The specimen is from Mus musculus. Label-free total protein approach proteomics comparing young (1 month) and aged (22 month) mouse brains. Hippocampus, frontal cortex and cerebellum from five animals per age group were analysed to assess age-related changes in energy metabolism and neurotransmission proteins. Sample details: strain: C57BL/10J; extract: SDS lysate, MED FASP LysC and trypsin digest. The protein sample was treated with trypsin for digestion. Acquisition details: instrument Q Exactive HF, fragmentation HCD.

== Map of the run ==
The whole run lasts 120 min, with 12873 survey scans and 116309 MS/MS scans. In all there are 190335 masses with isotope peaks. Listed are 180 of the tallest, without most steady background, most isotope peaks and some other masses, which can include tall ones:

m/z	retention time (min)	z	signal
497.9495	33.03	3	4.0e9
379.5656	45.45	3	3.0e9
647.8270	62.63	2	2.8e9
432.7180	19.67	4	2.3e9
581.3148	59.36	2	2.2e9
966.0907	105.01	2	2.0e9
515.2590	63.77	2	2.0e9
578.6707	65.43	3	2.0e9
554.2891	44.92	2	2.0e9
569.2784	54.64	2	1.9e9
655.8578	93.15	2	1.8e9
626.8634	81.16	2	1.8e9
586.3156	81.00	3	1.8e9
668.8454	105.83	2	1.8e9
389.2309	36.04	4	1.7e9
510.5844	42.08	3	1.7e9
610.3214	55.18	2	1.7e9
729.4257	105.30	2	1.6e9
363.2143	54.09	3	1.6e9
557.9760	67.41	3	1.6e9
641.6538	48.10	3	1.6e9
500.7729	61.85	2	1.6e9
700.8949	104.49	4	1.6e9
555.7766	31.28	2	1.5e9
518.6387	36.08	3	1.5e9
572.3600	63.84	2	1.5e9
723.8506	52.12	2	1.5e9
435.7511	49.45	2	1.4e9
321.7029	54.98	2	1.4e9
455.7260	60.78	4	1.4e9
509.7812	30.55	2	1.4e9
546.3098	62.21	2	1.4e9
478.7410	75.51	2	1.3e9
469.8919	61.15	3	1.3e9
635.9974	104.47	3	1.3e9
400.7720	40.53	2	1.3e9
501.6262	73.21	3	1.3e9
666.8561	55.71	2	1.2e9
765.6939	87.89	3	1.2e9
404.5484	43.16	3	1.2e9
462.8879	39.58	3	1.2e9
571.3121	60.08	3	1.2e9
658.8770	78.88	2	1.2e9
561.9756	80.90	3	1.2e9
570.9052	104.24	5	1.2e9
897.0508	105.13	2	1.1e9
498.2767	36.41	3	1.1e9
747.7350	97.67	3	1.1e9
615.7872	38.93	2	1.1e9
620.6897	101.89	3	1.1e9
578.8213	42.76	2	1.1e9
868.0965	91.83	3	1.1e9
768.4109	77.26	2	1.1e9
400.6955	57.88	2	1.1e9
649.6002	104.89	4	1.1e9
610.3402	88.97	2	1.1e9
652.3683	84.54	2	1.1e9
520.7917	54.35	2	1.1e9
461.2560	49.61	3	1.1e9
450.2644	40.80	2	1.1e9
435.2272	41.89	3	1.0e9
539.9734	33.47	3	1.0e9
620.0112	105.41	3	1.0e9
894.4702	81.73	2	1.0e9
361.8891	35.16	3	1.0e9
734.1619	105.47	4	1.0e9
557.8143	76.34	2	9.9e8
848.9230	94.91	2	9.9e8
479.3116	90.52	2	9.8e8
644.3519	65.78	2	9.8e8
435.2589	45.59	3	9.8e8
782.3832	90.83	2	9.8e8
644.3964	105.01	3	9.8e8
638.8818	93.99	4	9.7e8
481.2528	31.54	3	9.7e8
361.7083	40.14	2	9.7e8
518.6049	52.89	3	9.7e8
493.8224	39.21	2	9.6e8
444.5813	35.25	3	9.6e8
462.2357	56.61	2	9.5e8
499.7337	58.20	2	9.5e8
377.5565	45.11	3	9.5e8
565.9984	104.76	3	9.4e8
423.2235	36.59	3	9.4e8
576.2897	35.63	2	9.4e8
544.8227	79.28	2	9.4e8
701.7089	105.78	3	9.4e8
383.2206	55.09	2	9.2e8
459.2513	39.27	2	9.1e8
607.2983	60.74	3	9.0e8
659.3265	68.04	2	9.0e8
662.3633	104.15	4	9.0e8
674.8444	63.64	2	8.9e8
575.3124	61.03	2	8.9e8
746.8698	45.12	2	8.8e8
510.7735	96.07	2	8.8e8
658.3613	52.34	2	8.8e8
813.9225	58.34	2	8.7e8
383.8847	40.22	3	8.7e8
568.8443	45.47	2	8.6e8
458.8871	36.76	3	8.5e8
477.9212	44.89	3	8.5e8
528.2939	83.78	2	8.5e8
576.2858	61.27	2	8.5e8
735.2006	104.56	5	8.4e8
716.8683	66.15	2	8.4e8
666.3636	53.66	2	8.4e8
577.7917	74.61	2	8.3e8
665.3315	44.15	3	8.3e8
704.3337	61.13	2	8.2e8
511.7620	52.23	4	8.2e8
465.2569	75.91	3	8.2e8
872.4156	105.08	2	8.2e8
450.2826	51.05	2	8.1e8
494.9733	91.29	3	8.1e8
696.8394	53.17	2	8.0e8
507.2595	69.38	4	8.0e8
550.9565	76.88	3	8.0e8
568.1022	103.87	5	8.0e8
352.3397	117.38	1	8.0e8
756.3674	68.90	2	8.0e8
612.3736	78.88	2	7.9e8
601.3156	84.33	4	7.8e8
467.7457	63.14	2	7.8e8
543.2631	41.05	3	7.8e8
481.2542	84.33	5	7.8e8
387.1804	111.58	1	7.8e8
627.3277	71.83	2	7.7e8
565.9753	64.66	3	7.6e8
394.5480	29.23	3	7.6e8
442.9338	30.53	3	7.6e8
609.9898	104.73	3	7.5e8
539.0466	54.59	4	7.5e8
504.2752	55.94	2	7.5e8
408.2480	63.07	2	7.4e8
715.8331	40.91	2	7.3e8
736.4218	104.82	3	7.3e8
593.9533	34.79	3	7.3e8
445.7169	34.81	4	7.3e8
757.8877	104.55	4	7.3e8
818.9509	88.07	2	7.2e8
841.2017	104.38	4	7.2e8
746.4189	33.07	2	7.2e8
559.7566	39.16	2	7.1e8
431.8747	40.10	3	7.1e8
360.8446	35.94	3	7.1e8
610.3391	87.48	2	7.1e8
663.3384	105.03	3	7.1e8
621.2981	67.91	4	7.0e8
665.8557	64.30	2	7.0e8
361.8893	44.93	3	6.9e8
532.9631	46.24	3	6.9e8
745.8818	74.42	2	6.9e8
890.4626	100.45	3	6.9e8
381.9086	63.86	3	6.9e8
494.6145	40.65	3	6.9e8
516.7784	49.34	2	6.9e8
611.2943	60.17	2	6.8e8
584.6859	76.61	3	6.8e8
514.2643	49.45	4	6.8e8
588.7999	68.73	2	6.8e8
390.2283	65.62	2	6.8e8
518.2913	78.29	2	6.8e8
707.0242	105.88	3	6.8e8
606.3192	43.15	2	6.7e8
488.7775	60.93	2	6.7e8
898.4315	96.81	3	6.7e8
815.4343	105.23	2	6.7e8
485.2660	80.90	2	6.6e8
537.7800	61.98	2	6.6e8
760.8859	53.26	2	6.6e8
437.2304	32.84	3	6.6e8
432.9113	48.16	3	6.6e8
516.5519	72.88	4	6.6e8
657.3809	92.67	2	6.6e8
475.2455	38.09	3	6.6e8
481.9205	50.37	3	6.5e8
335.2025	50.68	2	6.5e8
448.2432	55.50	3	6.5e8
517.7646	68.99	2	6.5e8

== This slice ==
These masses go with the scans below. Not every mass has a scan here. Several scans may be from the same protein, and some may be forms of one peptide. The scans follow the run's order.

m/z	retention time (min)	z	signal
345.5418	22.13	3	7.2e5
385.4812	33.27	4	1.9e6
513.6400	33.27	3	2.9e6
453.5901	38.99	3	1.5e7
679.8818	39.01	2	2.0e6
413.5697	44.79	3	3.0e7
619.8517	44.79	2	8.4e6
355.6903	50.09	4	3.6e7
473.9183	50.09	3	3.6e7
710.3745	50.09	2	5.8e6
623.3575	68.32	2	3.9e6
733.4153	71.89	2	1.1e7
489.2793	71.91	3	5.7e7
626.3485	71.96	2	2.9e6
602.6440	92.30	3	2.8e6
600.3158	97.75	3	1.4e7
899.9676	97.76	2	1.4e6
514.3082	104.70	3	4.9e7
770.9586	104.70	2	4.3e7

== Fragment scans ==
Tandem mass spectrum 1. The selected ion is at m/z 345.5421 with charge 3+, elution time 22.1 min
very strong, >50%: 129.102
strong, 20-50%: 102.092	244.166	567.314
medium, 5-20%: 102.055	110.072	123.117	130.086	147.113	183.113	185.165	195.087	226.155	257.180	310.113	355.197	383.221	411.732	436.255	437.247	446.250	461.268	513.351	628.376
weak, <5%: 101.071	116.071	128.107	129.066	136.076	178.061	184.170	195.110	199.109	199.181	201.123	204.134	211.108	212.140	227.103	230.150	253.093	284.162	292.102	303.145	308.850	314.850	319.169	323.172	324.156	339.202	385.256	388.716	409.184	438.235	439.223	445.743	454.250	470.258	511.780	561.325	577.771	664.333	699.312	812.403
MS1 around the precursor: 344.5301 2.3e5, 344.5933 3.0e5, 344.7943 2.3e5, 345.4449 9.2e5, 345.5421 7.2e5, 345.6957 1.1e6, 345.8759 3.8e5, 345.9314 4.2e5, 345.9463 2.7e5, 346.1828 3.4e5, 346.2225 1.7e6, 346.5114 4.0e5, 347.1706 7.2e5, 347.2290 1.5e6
Peaks accounted for:
| m/z | ion |
|---|---|
| 147.113 | y1 +K |
| 513.351 | y4 +PLR |
| 257.180 | y4^2+ |
| 628.376 | y5 +D |
| 383.221 | y6^2+ +H |
| 411.732 | y7^2+ +G |
| 461.268 | y8^2+ +V |
| 129.102 | y1-H2O |
| 130.086 | y1-NH3 |
| 185.165 | a2 |
| 310.113 | int. GHD |
| 409.184 | int. VGHD |
| 110.072 | imm H |
Shortlist:
1. LVGHDPLRK | almost certain, 99%

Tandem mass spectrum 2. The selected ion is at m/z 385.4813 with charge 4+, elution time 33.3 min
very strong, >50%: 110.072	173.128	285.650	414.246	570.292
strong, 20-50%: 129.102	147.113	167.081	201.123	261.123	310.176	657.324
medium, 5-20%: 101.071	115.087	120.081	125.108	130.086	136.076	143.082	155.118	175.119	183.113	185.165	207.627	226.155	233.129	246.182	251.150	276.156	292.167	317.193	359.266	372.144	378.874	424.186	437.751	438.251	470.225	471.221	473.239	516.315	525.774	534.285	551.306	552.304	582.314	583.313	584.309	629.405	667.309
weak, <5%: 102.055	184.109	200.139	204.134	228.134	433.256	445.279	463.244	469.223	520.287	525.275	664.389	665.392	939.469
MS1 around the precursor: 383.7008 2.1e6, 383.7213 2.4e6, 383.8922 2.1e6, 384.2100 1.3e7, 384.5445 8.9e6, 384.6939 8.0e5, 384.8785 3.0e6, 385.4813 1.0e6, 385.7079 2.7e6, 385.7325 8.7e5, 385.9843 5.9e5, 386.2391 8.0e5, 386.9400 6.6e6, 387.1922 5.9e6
Peaks accounted for:
| m/z | ion |
|---|---|
| 147.113 | y1 +K |
| 246.182 | y2 +V |
| 359.266 | y3 +L |
| 226.155 | b2 +KP |
| 534.285 | b10^2+ |
| 129.102 | y1-H2O |
| 130.086 | y1-NH3 |
| 233.129 | b4-H2O^2+ |
| 525.275 | b10-H2O^2+ |
| 525.774 | b10-NH3^2+ |
| 582.314 | b11-NH3^2+ |
| 101.071 | imm Q |
| 102.055 | imm E |
Shortlist:
1. KPEQGQRVSGILVK | highly likely, 90%

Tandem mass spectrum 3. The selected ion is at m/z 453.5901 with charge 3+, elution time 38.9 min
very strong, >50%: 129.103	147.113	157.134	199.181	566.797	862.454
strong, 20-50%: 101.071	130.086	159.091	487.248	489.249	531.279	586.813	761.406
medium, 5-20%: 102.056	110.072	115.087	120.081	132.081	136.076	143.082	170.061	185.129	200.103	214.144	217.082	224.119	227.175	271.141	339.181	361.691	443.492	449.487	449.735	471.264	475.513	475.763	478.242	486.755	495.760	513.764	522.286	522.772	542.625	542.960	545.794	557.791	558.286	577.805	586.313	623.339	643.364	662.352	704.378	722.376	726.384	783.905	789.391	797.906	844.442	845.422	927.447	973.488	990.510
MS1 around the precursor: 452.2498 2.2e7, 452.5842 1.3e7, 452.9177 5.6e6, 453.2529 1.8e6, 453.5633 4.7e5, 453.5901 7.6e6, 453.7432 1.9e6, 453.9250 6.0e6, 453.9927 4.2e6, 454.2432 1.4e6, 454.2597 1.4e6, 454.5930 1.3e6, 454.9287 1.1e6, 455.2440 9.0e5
Peaks accounted for:
| m/z | ion |
|---|---|
| 147.113 | y1 +K |
| 224.119 | y3^2+ +WN |
| 704.378 | y5 +TR |
| 761.406 | y6 +G |
| 862.454 | y7 +T |
| 990.510 | y8 +Q |
| 495.760 | y8^2+ |
| 531.279 | y9^2+ +A |
| 566.797 | y10^2+ +A |
| 623.339 | y11^2+ +I |
| 227.175 | b2 +LI |
| 129.103 | y1-H2O |
| 130.086 | y1-NH3 |
| 586.313 | y4-NH3 |
| 844.442 | y7-H2O |
| 845.422 | y7-NH3 |
| 973.488 | y8-NH3 |
| 486.755 | y8-H2O^2+ |
| 487.248 | y8-NH3^2+ |
| 557.791 | y10-H2O^2+ |
| 558.286 | y10-NH3^2+ |
| 199.181 | a2 |
| 115.087 | int. AA-CO |
| 143.082 | int. AA |
| 157.134 | int. IA-CO |
| 185.129 | int. IA |
| 200.103 | int. AQ |
| 271.141 | int. AAQ |
| 101.071 | imm Q |
| 159.091 | imm W |
Shortlist:
1. LIAAQTGTRWNK | almost certain, 99%

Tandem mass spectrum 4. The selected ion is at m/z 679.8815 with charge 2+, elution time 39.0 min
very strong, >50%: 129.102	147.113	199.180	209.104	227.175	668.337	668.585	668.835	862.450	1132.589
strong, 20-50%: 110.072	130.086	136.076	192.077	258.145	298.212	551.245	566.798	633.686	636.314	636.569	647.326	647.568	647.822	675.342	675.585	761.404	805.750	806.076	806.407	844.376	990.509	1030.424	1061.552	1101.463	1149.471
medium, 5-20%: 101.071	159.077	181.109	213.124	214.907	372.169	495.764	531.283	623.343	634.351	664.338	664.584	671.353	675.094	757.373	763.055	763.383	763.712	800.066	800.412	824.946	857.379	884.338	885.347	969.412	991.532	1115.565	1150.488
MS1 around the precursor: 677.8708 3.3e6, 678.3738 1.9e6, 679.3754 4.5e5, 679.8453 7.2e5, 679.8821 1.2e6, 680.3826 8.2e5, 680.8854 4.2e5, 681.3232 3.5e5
Same neutral mass as scan 3, at another charge and at about the same time. Shared peaks include scan 3's y1, y6, y7, y8, y8^2+, y9^2+, y10^2+ and y11^2+.
Peaks accounted for:
| m/z | ion |
|---|---|
| 147.113 | y1 +K |
| 761.404 | y6 |
| 862.450 | y7 +T |
| 990.509 | y8 +Q |
| 495.764 | y8^2+ |
| 1061.552 | y9 +A |
| 531.283 | y9^2+ |
| 1132.589 | y10 +A |
| 566.798 | y10^2+ |
| 623.343 | y11^2+ +I |
| 227.175 | b2 +LI |
| 298.212 | b3 +A |
| 129.102 | y1-H2O |
| 130.086 | y1-NH3 |
| 1115.565 | y10-NH3 |
| 199.180 | a2 |
| 101.071 | imm Q |
Shortlist:
1. LIAAQTGTRWNK | almost certain, 99%

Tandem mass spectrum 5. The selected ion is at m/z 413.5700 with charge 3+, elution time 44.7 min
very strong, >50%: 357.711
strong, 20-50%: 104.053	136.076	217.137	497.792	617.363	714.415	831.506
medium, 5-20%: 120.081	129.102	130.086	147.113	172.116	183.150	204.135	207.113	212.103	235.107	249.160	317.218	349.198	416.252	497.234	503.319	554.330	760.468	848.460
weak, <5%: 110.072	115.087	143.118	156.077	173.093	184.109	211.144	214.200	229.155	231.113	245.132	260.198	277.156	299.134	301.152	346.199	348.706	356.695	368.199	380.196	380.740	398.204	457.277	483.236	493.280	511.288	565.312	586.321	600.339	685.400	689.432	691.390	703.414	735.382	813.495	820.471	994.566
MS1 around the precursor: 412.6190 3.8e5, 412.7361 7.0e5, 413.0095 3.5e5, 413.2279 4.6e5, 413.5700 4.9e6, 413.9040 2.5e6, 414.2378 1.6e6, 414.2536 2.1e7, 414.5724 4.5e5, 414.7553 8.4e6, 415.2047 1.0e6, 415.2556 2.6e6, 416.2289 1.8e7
Peaks accounted for:
| m/z | ion |
|---|---|
| 147.113 | y1 +K |
| 260.198 | y2 +L |
| 689.432 | y6 |
| 760.468 | y7 +A |
| 380.740 | y7^2+ |
| 831.506 | y8 +A |
| 416.252 | y8^2+ |
| 994.566 | y9 +Y |
| 497.792 | y9^2+ |
| 554.330 | y10^2+ +L |
| 245.132 | b2 +ML |
| 129.102 | y1-H2O |
| 130.086 | y1-NH3 |
| 813.495 | y8-H2O |
| 217.137 | a2 |
| 104.053 | imm M |
| 136.076 | imm Y |
Shortlist:
1. MLYAATRATLK | almost certain, 99%
Likely interfering peptide: LPNSVLGK [z=2] - y2 204.135, b2 211.144, y3 317.218, y5 503.319, b5 511.288, y6 617.363, y7 714.415

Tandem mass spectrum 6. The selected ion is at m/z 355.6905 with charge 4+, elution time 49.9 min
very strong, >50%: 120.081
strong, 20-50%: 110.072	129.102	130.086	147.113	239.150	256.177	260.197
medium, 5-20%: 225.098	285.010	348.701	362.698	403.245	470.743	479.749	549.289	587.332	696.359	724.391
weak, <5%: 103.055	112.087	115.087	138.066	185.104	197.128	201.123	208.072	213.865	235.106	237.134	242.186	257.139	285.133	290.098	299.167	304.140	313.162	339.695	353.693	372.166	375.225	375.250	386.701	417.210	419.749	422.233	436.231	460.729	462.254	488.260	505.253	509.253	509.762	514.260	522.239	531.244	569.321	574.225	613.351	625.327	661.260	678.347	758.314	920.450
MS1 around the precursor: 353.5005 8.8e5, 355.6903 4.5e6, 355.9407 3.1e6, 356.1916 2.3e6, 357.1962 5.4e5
Peaks accounted for:
| m/z | ion |
|---|---|
| 147.113 | y1 +K |
| 260.197 | y2 +L |
| 375.225 | y3 +D |
| 462.254 | y4 +S |
| 549.289 | y5 +S |
| 696.359 | y6 +F |
| 417.210 | y7^2+ +H |
| 920.450 | y8 +S |
| 460.729 | y8^2+ |
| 509.253 | y9^2+ +P |
| 256.177 | b2 +VR |
| 403.245 | b3 +F |
| 587.332 | b5 +PS |
| 724.391 | b6 +H |
| 362.698 | b6^2+ |
| 436.231 | b7^2+ +F |
| 479.749 | b8^2+ +S |
| 129.102 | y1-H2O |
| 130.086 | y1-NH3 |
| 242.186 | y2-H2O |
| 678.347 | y6-H2O |
| 239.150 | b2-NH3 |
| 120.081 | b2-NH3^2+ |
| 569.321 | b5-H2O |
| 353.693 | b6-H2O^2+ |
| 470.743 | b8-H2O^2+ |
| 514.260 | b9-H2O^2+ |
| 375.250 | a3 |
| 225.098 | int. SH |
| 235.106 | int. FS |
| 257.139 | int. HF-CO |
| 285.133 | int. HF |
| 290.098 | int. SSD |
| 372.166 | int. SHF |
| 488.260 | int. RFPS |
| 110.072 | imm H |
| 112.087 | imm R-NH3 |
Shortlist:
1. VRFPSHFSSDLK | almost certain, 99%

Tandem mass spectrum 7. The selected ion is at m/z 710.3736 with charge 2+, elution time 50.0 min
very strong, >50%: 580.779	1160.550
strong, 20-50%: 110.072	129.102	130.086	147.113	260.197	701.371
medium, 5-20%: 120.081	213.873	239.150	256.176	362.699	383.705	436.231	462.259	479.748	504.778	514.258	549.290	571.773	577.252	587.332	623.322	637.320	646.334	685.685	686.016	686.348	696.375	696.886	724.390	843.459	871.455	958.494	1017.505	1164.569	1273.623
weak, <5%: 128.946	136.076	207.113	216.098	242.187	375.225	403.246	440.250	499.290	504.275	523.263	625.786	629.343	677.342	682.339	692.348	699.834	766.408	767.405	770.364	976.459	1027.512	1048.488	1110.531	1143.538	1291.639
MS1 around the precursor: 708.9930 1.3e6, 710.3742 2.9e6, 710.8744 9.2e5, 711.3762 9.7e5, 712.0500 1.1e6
Same neutral mass as scan 6, at another charge and at about the same time. The peaks in common include scan 6's b6^2+, b7^2+, b8^2+, y1, y2, y3, y4 and y5.
Peaks accounted for:
| m/z | ion |
|---|---|
| 147.113 | y1 +K |
| 260.197 | y2 +L |
| 375.225 | y3 +D |
| 462.259 | y4 +S |
| 549.290 | y5 +S |
| 1017.505 | y9 |
| 1164.569 | y10 +F |
| 256.176 | b2 +VR |
| 403.246 | b3 +F |
| 587.332 | b5 +PS |
| 724.390 | b6 +H |
| 362.699 | b6^2+ |
| 871.455 | b7 +F |
| 436.231 | b7^2+ |
| 958.494 | b8 +S |
| 479.748 | b8^2+ |
| 523.263 | b9^2+ +S |
| 1160.550 | b10 +D |
| 580.779 | b10^2+ |
| 1273.623 | b11 +L |
| 637.320 | b11^2+ |
| 129.102 | y1-H2O |
| 130.086 | y1-NH3 |
| 242.187 | y2-H2O |
| 239.150 | b2-NH3 |
| 1027.512 | b9-H2O |
| 514.258 | b9-H2O^2+ |
| 571.773 | b10-H2O^2+ |
| 843.459 | a7 |
| 701.371 | parent-H2O^2+ |
| 110.072 | imm H |
| 120.081 | imm F |
Shortlist:
1. VRFPSHFSSDLK | almost certain, 99%

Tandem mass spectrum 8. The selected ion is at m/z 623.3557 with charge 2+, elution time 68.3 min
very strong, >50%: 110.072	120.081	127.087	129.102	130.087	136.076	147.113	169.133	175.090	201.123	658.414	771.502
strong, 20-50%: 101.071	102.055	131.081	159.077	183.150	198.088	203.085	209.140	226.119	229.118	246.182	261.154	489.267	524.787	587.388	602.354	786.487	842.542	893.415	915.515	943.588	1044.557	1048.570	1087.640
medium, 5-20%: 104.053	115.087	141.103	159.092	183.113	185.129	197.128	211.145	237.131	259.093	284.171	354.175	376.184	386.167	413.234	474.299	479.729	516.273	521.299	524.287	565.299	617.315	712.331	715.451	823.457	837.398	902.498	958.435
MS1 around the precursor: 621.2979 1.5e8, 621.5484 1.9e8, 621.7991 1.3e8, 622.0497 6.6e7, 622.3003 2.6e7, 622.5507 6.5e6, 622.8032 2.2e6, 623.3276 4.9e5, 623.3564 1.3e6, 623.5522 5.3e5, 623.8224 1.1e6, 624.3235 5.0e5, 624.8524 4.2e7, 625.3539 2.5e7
Peaks accounted for:
| m/z | ion |
|---|---|
| 147.113 | y1 +K |
| 246.182 | y2 +V |
| 474.299 | y4 +EV |
| 587.388 | y5 +I |
| 658.414 | y6 +A |
| 771.502 | y7 +L |
| 842.542 | y8 +A |
| 943.588 | y9 +T |
| 1087.640 | y11 +GS |
| 159.077 | b2 +AS |
| 129.102 | y1-H2O |
| 130.087 | y1-NH3 |
| 198.088 | b3-H2O |
| 386.167 | b5-H2O |
| 131.081 | a2 |
| 102.055 | imm E |
Shortlist:
1. ASGSTALAIEVVK | almost certain, 99%

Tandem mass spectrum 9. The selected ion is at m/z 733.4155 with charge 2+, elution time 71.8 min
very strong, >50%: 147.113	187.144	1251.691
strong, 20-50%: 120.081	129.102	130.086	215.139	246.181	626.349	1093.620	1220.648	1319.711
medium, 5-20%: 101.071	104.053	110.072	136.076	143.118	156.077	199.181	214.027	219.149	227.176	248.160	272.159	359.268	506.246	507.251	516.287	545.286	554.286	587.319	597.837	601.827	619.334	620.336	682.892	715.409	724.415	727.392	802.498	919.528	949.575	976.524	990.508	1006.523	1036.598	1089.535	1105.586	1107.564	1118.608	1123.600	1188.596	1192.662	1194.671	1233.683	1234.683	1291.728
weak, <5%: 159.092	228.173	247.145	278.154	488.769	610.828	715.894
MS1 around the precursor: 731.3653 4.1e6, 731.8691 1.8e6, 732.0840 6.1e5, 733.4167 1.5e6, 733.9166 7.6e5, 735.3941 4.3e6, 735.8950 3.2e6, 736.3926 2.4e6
Peaks accounted for:
| m/z | ion |
|---|---|
| 147.113 | y1 +K |
| 246.181 | y2 +V |
| 359.268 | y3 +L |
| 802.498 | y7 |
| 949.575 | y8 +F |
| 1036.598 | y9 +S |
| 1093.620 | y10 +G |
| 1194.671 | y11 +T |
| 597.837 | y11^2+ |
| 1251.691 | y12 +G |
| 626.349 | y12^2+ |
| 682.892 | y13^2+ +L |
| 215.139 | b2 +TL |
| 272.159 | b3 +G |
| 976.524 | b10 |
| 488.769 | b10^2+ |
| 1107.564 | b11 +M |
| 554.286 | b11^2+ |
| 1220.648 | b12 +L |
| 610.828 | b12^2+ |
| 1319.711 | b13 +V |
| 129.102 | y1-H2O |
| 130.086 | y1-NH3 |
| 228.173 | y2-H2O |
| 1233.683 | y12-H2O |
| 545.286 | b11-H2O^2+ |
| 601.827 | b12-H2O^2+ |
| 187.144 | a2 |
| 1291.728 | a13 |
| 724.415 | parent-H2O^2+ |
| 104.053 | imm M |
| 120.081 | imm F |
| 1234.683 | y12-H2O M+1 |
Shortlist:
1. TLGTGSFGRVMLVK | almost certain, 99%

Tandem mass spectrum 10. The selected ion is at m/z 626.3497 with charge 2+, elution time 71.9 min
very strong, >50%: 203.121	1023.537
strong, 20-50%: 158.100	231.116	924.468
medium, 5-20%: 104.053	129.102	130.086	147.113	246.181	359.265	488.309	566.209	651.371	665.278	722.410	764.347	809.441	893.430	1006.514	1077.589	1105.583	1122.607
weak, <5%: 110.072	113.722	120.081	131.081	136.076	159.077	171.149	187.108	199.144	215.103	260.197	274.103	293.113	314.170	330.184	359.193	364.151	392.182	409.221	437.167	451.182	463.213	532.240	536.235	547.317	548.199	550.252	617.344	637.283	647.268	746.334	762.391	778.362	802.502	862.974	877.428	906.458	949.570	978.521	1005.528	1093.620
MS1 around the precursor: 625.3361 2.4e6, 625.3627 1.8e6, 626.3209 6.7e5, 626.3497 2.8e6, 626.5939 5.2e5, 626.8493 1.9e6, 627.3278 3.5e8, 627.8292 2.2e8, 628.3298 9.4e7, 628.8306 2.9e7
Compared with scan 9, this peptide measures about 214.13 Da lighter. The peaks in common include scan 9's y1, y2, y3, y7, y8 and y10. Moved by the same mass: scan 9's b10 to 762.391 (b8 here), b11 to 893.430 (b9 here), b12 to 1006.514 (b10 here), b13 to 1105.583 (b11 here).
Peaks accounted for:
| m/z | ion |
|---|---|
| 147.113 | y1 +K |
| 246.181 | y2 +V |
| 359.265 | y3 +L |
| 802.502 | y7 |
| 949.570 | y8 +F |
| 1093.620 | y10 +GS |
| 547.317 | y10^2+ |
| 159.077 | b2 +GT |
| 762.391 | b8 |
| 893.430 | b9 +M |
| 1006.514 | b10 +L |
| 1105.583 | b11 +V |
| 129.102 | y1-H2O |
| 130.086 | y1-NH3 |
| 131.081 | a2 |
| 978.521 | a10 |
| 1077.589 | a11 |
| 617.344 | parent-H2O^2+ |
| 104.053 | imm M |
| 120.081 | imm F |
Shortlist:
1. GTGSFGRVMLVK | almost certain, 99%

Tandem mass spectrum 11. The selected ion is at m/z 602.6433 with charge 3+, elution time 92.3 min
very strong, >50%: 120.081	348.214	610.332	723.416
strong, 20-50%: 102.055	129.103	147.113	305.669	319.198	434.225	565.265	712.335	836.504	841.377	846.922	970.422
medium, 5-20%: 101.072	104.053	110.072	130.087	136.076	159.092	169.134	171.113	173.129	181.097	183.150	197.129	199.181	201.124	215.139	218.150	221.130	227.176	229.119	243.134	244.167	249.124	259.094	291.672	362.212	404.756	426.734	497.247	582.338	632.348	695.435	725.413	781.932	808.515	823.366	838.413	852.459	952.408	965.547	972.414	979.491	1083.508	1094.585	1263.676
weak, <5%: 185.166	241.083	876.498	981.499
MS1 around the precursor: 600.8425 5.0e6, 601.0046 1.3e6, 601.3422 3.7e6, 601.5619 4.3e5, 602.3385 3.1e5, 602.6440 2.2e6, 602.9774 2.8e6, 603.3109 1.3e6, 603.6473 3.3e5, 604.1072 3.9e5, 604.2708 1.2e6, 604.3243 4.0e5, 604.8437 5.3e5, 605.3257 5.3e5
Peaks accounted for:
| m/z | ion |
|---|---|
| 147.113 | y1 +K |
| 218.150 | y2 +A |
| 319.198 | y3 +T |
| 434.225 | y4 +D |
| 565.265 | y5 +M |
| 712.335 | y6 +F |
| 841.377 | y7 +E |
| 970.422 | y8 +E |
| 1083.508 | y9 +L |
| 846.922 | y14^2+ |
| 610.332 | b5 |
| 305.669 | b5^2+ |
| 723.416 | b6 +L |
| 362.212 | b6^2+ |
| 836.504 | b7 +L |
| 965.547 | b8 +E |
| 1094.585 | b9 +E |
| 129.103 | y1-H2O |
| 130.087 | y1-NH3 |
| 201.124 | y2-NH3 |
| 823.366 | y7-H2O |
| 952.408 | y8-H2O |
| 838.413 | y14-NH3^2+ |
| 183.150 | a2 |
| 582.338 | a5 |
| 199.181 | int. LL-CO |
| 215.139 | int. EL-CO |
| 227.176 | int. LL |
| 241.083 | int. EE-H2O |
| 243.134 | int. EL |
| 259.094 | int. EE |
| 497.247 | int. PRNE |
| 102.055 | imm E |
| 104.053 | imm M |
| 120.081 | imm F |
Shortlist:
1. IPRNELLEEFMDTAK | almost certain, 99%

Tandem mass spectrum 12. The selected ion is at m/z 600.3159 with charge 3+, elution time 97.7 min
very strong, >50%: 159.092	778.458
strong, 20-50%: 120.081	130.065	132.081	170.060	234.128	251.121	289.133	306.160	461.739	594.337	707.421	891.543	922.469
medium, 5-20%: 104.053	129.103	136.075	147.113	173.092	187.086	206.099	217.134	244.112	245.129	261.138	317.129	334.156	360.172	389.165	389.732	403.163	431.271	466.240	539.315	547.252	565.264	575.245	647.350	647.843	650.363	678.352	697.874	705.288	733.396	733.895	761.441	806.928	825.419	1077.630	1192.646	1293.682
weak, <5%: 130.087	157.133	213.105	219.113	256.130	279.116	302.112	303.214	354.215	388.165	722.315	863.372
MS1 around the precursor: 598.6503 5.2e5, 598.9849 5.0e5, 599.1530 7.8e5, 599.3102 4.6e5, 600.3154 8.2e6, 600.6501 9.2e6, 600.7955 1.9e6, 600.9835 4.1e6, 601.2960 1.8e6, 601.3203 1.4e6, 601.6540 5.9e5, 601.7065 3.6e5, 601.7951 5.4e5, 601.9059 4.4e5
Peaks accounted for:
| m/z | ion |
|---|---|
| 147.113 | y1 +K |
| 303.214 | y2 +R |
| 431.271 | y3 +Q |
| 594.337 | y4 +Y |
| 707.421 | y5 +I |
| 354.215 | y5^2+ |
| 778.458 | y6 +A |
| 389.732 | y6^2+ |
| 891.543 | y7 +I |
| 1077.630 | y8 +W |
| 539.315 | y8^2+ |
| 1192.646 | y9 +D |
| 647.350 | y10^2+ +T |
| 697.874 | y11^2+ +T |
| 733.396 | y12^2+ +A |
| 806.928 | y13^2+ +F |
| 334.156 | b2 +WF |
| 722.315 | b6 |
| 129.103 | y1-H2O |
| 130.087 | y1-NH3 |
| 306.160 | a2 |
| 173.092 | int. AT |
| 219.113 | int. FA |
| 302.112 | int. DW |
| 389.165 | int. ATTD |
| 403.163 | int. TDW |
| 120.081 | imm F |
| 136.075 | imm Y |
| 159.092 | imm W |
| 733.895 | y12^2+ M+1 |
Shortlist:
1. WFATTDWIAIYQRK | almost certain, 99%
Likely interfering peptide: MFPFIMEGTK [z=2] - b2 279.116, y5 565.264, y6 678.352, y7 825.419, y8 922.469

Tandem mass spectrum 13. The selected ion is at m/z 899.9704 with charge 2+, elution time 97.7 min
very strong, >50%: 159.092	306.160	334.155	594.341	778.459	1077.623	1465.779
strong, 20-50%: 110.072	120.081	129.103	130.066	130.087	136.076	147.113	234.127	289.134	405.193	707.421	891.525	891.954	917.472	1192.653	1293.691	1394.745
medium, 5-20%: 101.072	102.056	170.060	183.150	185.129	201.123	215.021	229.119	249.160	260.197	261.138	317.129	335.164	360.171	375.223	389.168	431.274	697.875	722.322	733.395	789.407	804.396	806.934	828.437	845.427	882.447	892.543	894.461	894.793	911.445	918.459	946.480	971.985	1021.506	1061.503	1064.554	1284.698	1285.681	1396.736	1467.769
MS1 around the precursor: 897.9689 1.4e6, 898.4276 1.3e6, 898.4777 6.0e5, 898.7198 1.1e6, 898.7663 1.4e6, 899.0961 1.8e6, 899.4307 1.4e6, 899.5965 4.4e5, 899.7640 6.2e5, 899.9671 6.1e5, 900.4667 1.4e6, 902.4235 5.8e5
Same neutral mass as scan 12, at another charge and at about the same time. The peaks in common include scan 12's y4, y5, y6, y8, y9, y11^2+, y12^2+ and y13^2+.
Peaks accounted for:
| m/z | ion |
|---|---|
| 147.113 | y1 +K |
| 431.274 | y3 +QR |
| 594.341 | y4 +Y |
| 707.421 | y5 +I |
| 778.459 | y6 +A |
| 1077.623 | y8 +WI |
| 1192.653 | y9 +D |
| 1293.691 | y10 +T |
| 1394.745 | y11 +T |
| 697.875 | y11^2+ |
| 1465.779 | y12 +A |
| 733.395 | y12^2+ |
| 806.934 | y13^2+ +F |
| 334.155 | b2 +WF |
| 405.193 | b3 +A |
| 722.322 | b6 +TTD |
| 129.103 | y1-H2O |
| 130.087 | y1-NH3 |
| 306.160 | a2 |
| 185.129 | int. IA |
| 389.168 | int. ATTD |
| 101.072 | imm Q |
| 120.081 | imm F |
| 136.076 | imm Y |
| 159.092 | imm W |
Shortlist:
1. WFATTDWIAIYQRK | almost certain, 99%

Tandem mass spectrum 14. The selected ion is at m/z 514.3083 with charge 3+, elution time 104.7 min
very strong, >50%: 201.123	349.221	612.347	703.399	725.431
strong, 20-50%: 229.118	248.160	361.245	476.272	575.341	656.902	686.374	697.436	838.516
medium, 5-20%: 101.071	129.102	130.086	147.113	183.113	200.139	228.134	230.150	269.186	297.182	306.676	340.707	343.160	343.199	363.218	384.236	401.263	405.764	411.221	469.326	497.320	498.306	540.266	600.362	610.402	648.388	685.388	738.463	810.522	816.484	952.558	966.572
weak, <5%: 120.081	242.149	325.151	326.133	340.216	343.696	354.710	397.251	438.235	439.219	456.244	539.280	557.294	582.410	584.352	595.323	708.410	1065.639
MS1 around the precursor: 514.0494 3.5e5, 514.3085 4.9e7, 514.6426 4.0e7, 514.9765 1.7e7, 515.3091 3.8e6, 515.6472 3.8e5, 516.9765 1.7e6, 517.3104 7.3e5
Peaks accounted for:
| m/z | ion |
|---|---|
| 147.113 | y1 +K |
| 248.160 | y2 +T |
| 361.245 | y3 +L |
| 476.272 | y4 +D |
| 575.341 | y5 +V |
| 703.399 | y6 +Q |
| 816.484 | y7 +L |
| 600.362 | y10^2+ +RNL |
| 656.902 | y11^2+ +L |
| 229.118 | b2 +DL |
| 498.306 | b4 +LR |
| 612.347 | b5 +N |
| 306.676 | b5^2+ |
| 725.431 | b6 +L |
| 363.218 | b6^2+ |
| 838.516 | b7 +L |
| 966.572 | b8 +Q |
| 1065.639 | b9 +V |
| 129.102 | y1-H2O |
| 130.086 | y1-NH3 |
| 230.150 | y2-H2O |
| 685.388 | y6-H2O |
| 686.374 | y6-NH3 |
| 343.199 | y6-H2O^2+ |
| 648.388 | y11-NH3^2+ |
| 595.323 | b5-NH3 |
| 708.410 | b6-NH3 |
| 354.710 | b6-NH3^2+ |
| 201.123 | a2 |
| 584.352 | a5 |
| 697.436 | a6 |
| 810.522 | a7 |
| 200.139 | int. NL-CO |
| 228.134 | int. NL |
| 242.149 | int. LQ |
| 343.160 | int. QVD |
| 384.236 | int. LRN |
| 456.244 | int. LQVD |
| 497.320 | int. LLRN |
| 101.071 | imm Q |
Shortlist:
1. DLLRNLLQVDLTK | almost certain, 99%

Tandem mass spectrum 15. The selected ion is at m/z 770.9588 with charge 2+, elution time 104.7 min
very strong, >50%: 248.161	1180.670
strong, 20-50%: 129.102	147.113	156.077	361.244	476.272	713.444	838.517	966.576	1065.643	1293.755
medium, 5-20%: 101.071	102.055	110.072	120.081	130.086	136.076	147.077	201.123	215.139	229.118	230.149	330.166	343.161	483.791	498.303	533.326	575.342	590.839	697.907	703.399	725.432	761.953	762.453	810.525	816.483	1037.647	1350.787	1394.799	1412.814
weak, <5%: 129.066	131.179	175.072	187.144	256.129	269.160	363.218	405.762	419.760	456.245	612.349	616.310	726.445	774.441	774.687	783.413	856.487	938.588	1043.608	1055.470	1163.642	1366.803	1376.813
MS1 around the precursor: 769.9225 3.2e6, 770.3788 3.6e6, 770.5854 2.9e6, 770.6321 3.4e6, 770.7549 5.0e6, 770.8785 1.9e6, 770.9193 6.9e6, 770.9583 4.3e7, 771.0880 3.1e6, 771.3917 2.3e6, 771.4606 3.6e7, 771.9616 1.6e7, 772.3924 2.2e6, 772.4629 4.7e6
The same neutral mass as scan 14, at another charge and at about the same time. The peaks in common include that scan's b9, y1, y2, y3, y4, y5, y6 and y7.
Peaks accounted for:
| m/z | ion |
|---|---|
| 147.113 | y1 +K |
| 248.161 | y2 +T |
| 361.244 | y3 +L |
| 476.272 | y4 +D |
| 575.342 | y5 +V |
| 703.399 | y6 +Q |
| 816.483 | y7 +L |
| 1043.608 | y9 +NL |
| 713.444 | y12^2+ +LLR |
| 229.118 | b2 +DL |
| 498.303 | b4 +LR |
| 612.349 | b5 +N |
| 725.432 | b6 +L |
| 363.218 | b6^2+ |
| 838.517 | b7 +L |
| 419.760 | b7^2+ |
| 966.576 | b8 +Q |
| 483.791 | b8^2+ |
| 1065.643 | b9 +V |
| 533.326 | b9^2+ |
| 1180.670 | b10 +D |
| 590.839 | b10^2+ |
| 1293.755 | b11 +L |
| 1394.799 | b12 +T |
| 697.907 | b12^2+ |
| 129.102 | y1-H2O |
| 130.086 | y1-NH3 |
| 230.149 | y2-H2O |
| 1163.642 | b10-NH3 |
| 201.123 | a2 |
| 810.525 | a7 |
| 1037.647 | a9 |
| 1366.803 | a12 |
| 761.953 | parent-H2O^2+ |
| 187.144 | int. LT-CO |
| 215.139 | int. LT |
| 330.166 | int. DLT |
| 343.161 | int. QVD |
| 456.245 | int. LQVD |
| 101.071 | imm Q |
| 762.453 | parent-H2O^2+ M+1 |
Shortlist:
1. DLLRNLLQVDLTK | almost certain, 99%

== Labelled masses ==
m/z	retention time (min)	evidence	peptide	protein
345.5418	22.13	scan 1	LVGHDPLRK	Ptcd3
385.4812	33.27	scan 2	KPEQGQRVSGILVK	Cpsf3
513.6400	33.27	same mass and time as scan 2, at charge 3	KPEQGQRVSGILVK	Cpsf3
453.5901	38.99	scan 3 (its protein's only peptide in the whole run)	LIAAQTGTRWNK	Ubl5 (rests on one peptide)
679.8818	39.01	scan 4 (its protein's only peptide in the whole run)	LIAAQTGTRWNK	Ubl5 (rests on one peptide)
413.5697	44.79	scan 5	MLYAATRATLK	Twf1
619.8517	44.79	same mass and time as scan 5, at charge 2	MLYAATRATLK	Twf1
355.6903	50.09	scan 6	VRFPSHFSSDLK	Prkaca (or a close relative)
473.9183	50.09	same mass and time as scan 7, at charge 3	VRFPSHFSSDLK	Prkaca (or a close relative)
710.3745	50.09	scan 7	VRFPSHFSSDLK	Prkaca (or a close relative)
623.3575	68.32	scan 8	ASGSTALAIEVVK	Ptcd3
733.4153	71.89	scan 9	TLGTGSFGRVMLVK	Prkaca (or a close relative)
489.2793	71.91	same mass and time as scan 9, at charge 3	TLGTGSFGRVMLVK	Prkaca (or a close relative)
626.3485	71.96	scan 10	GTGSFGRVMLVK	Prkaca (or a close relative)
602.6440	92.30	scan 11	IPRNELLEEFMDTAK	Ptcd3
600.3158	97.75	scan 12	WFATTDWIAIYQRK	Prkaca (or a close relative)
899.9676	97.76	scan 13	WFATTDWIAIYQRK	Prkaca (or a close relative)
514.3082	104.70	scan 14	DLLRNLLQVDLTK	Prkaca (or a close relative)
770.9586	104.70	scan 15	DLLRNLLQVDLTK	Prkaca (or a close relative)

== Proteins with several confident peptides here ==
- Scans 1, 8 and 11: 3 peptides of Small ribosomal subunit protein mS39 (Ptcd3, Q14C51). These scans cover residues 447-455 and 605-632 of its 685 residues.
- Scans 6, 7, 9, 10, 12, 13, 14 and 15: 5 peptides of cAMP-dependent protein kinase catalytic subunit alpha (Prkaca, P05132). These scans cover residues 49-62, 256-280 and 297-310 of its 351 residues. Each could also come from a close relative.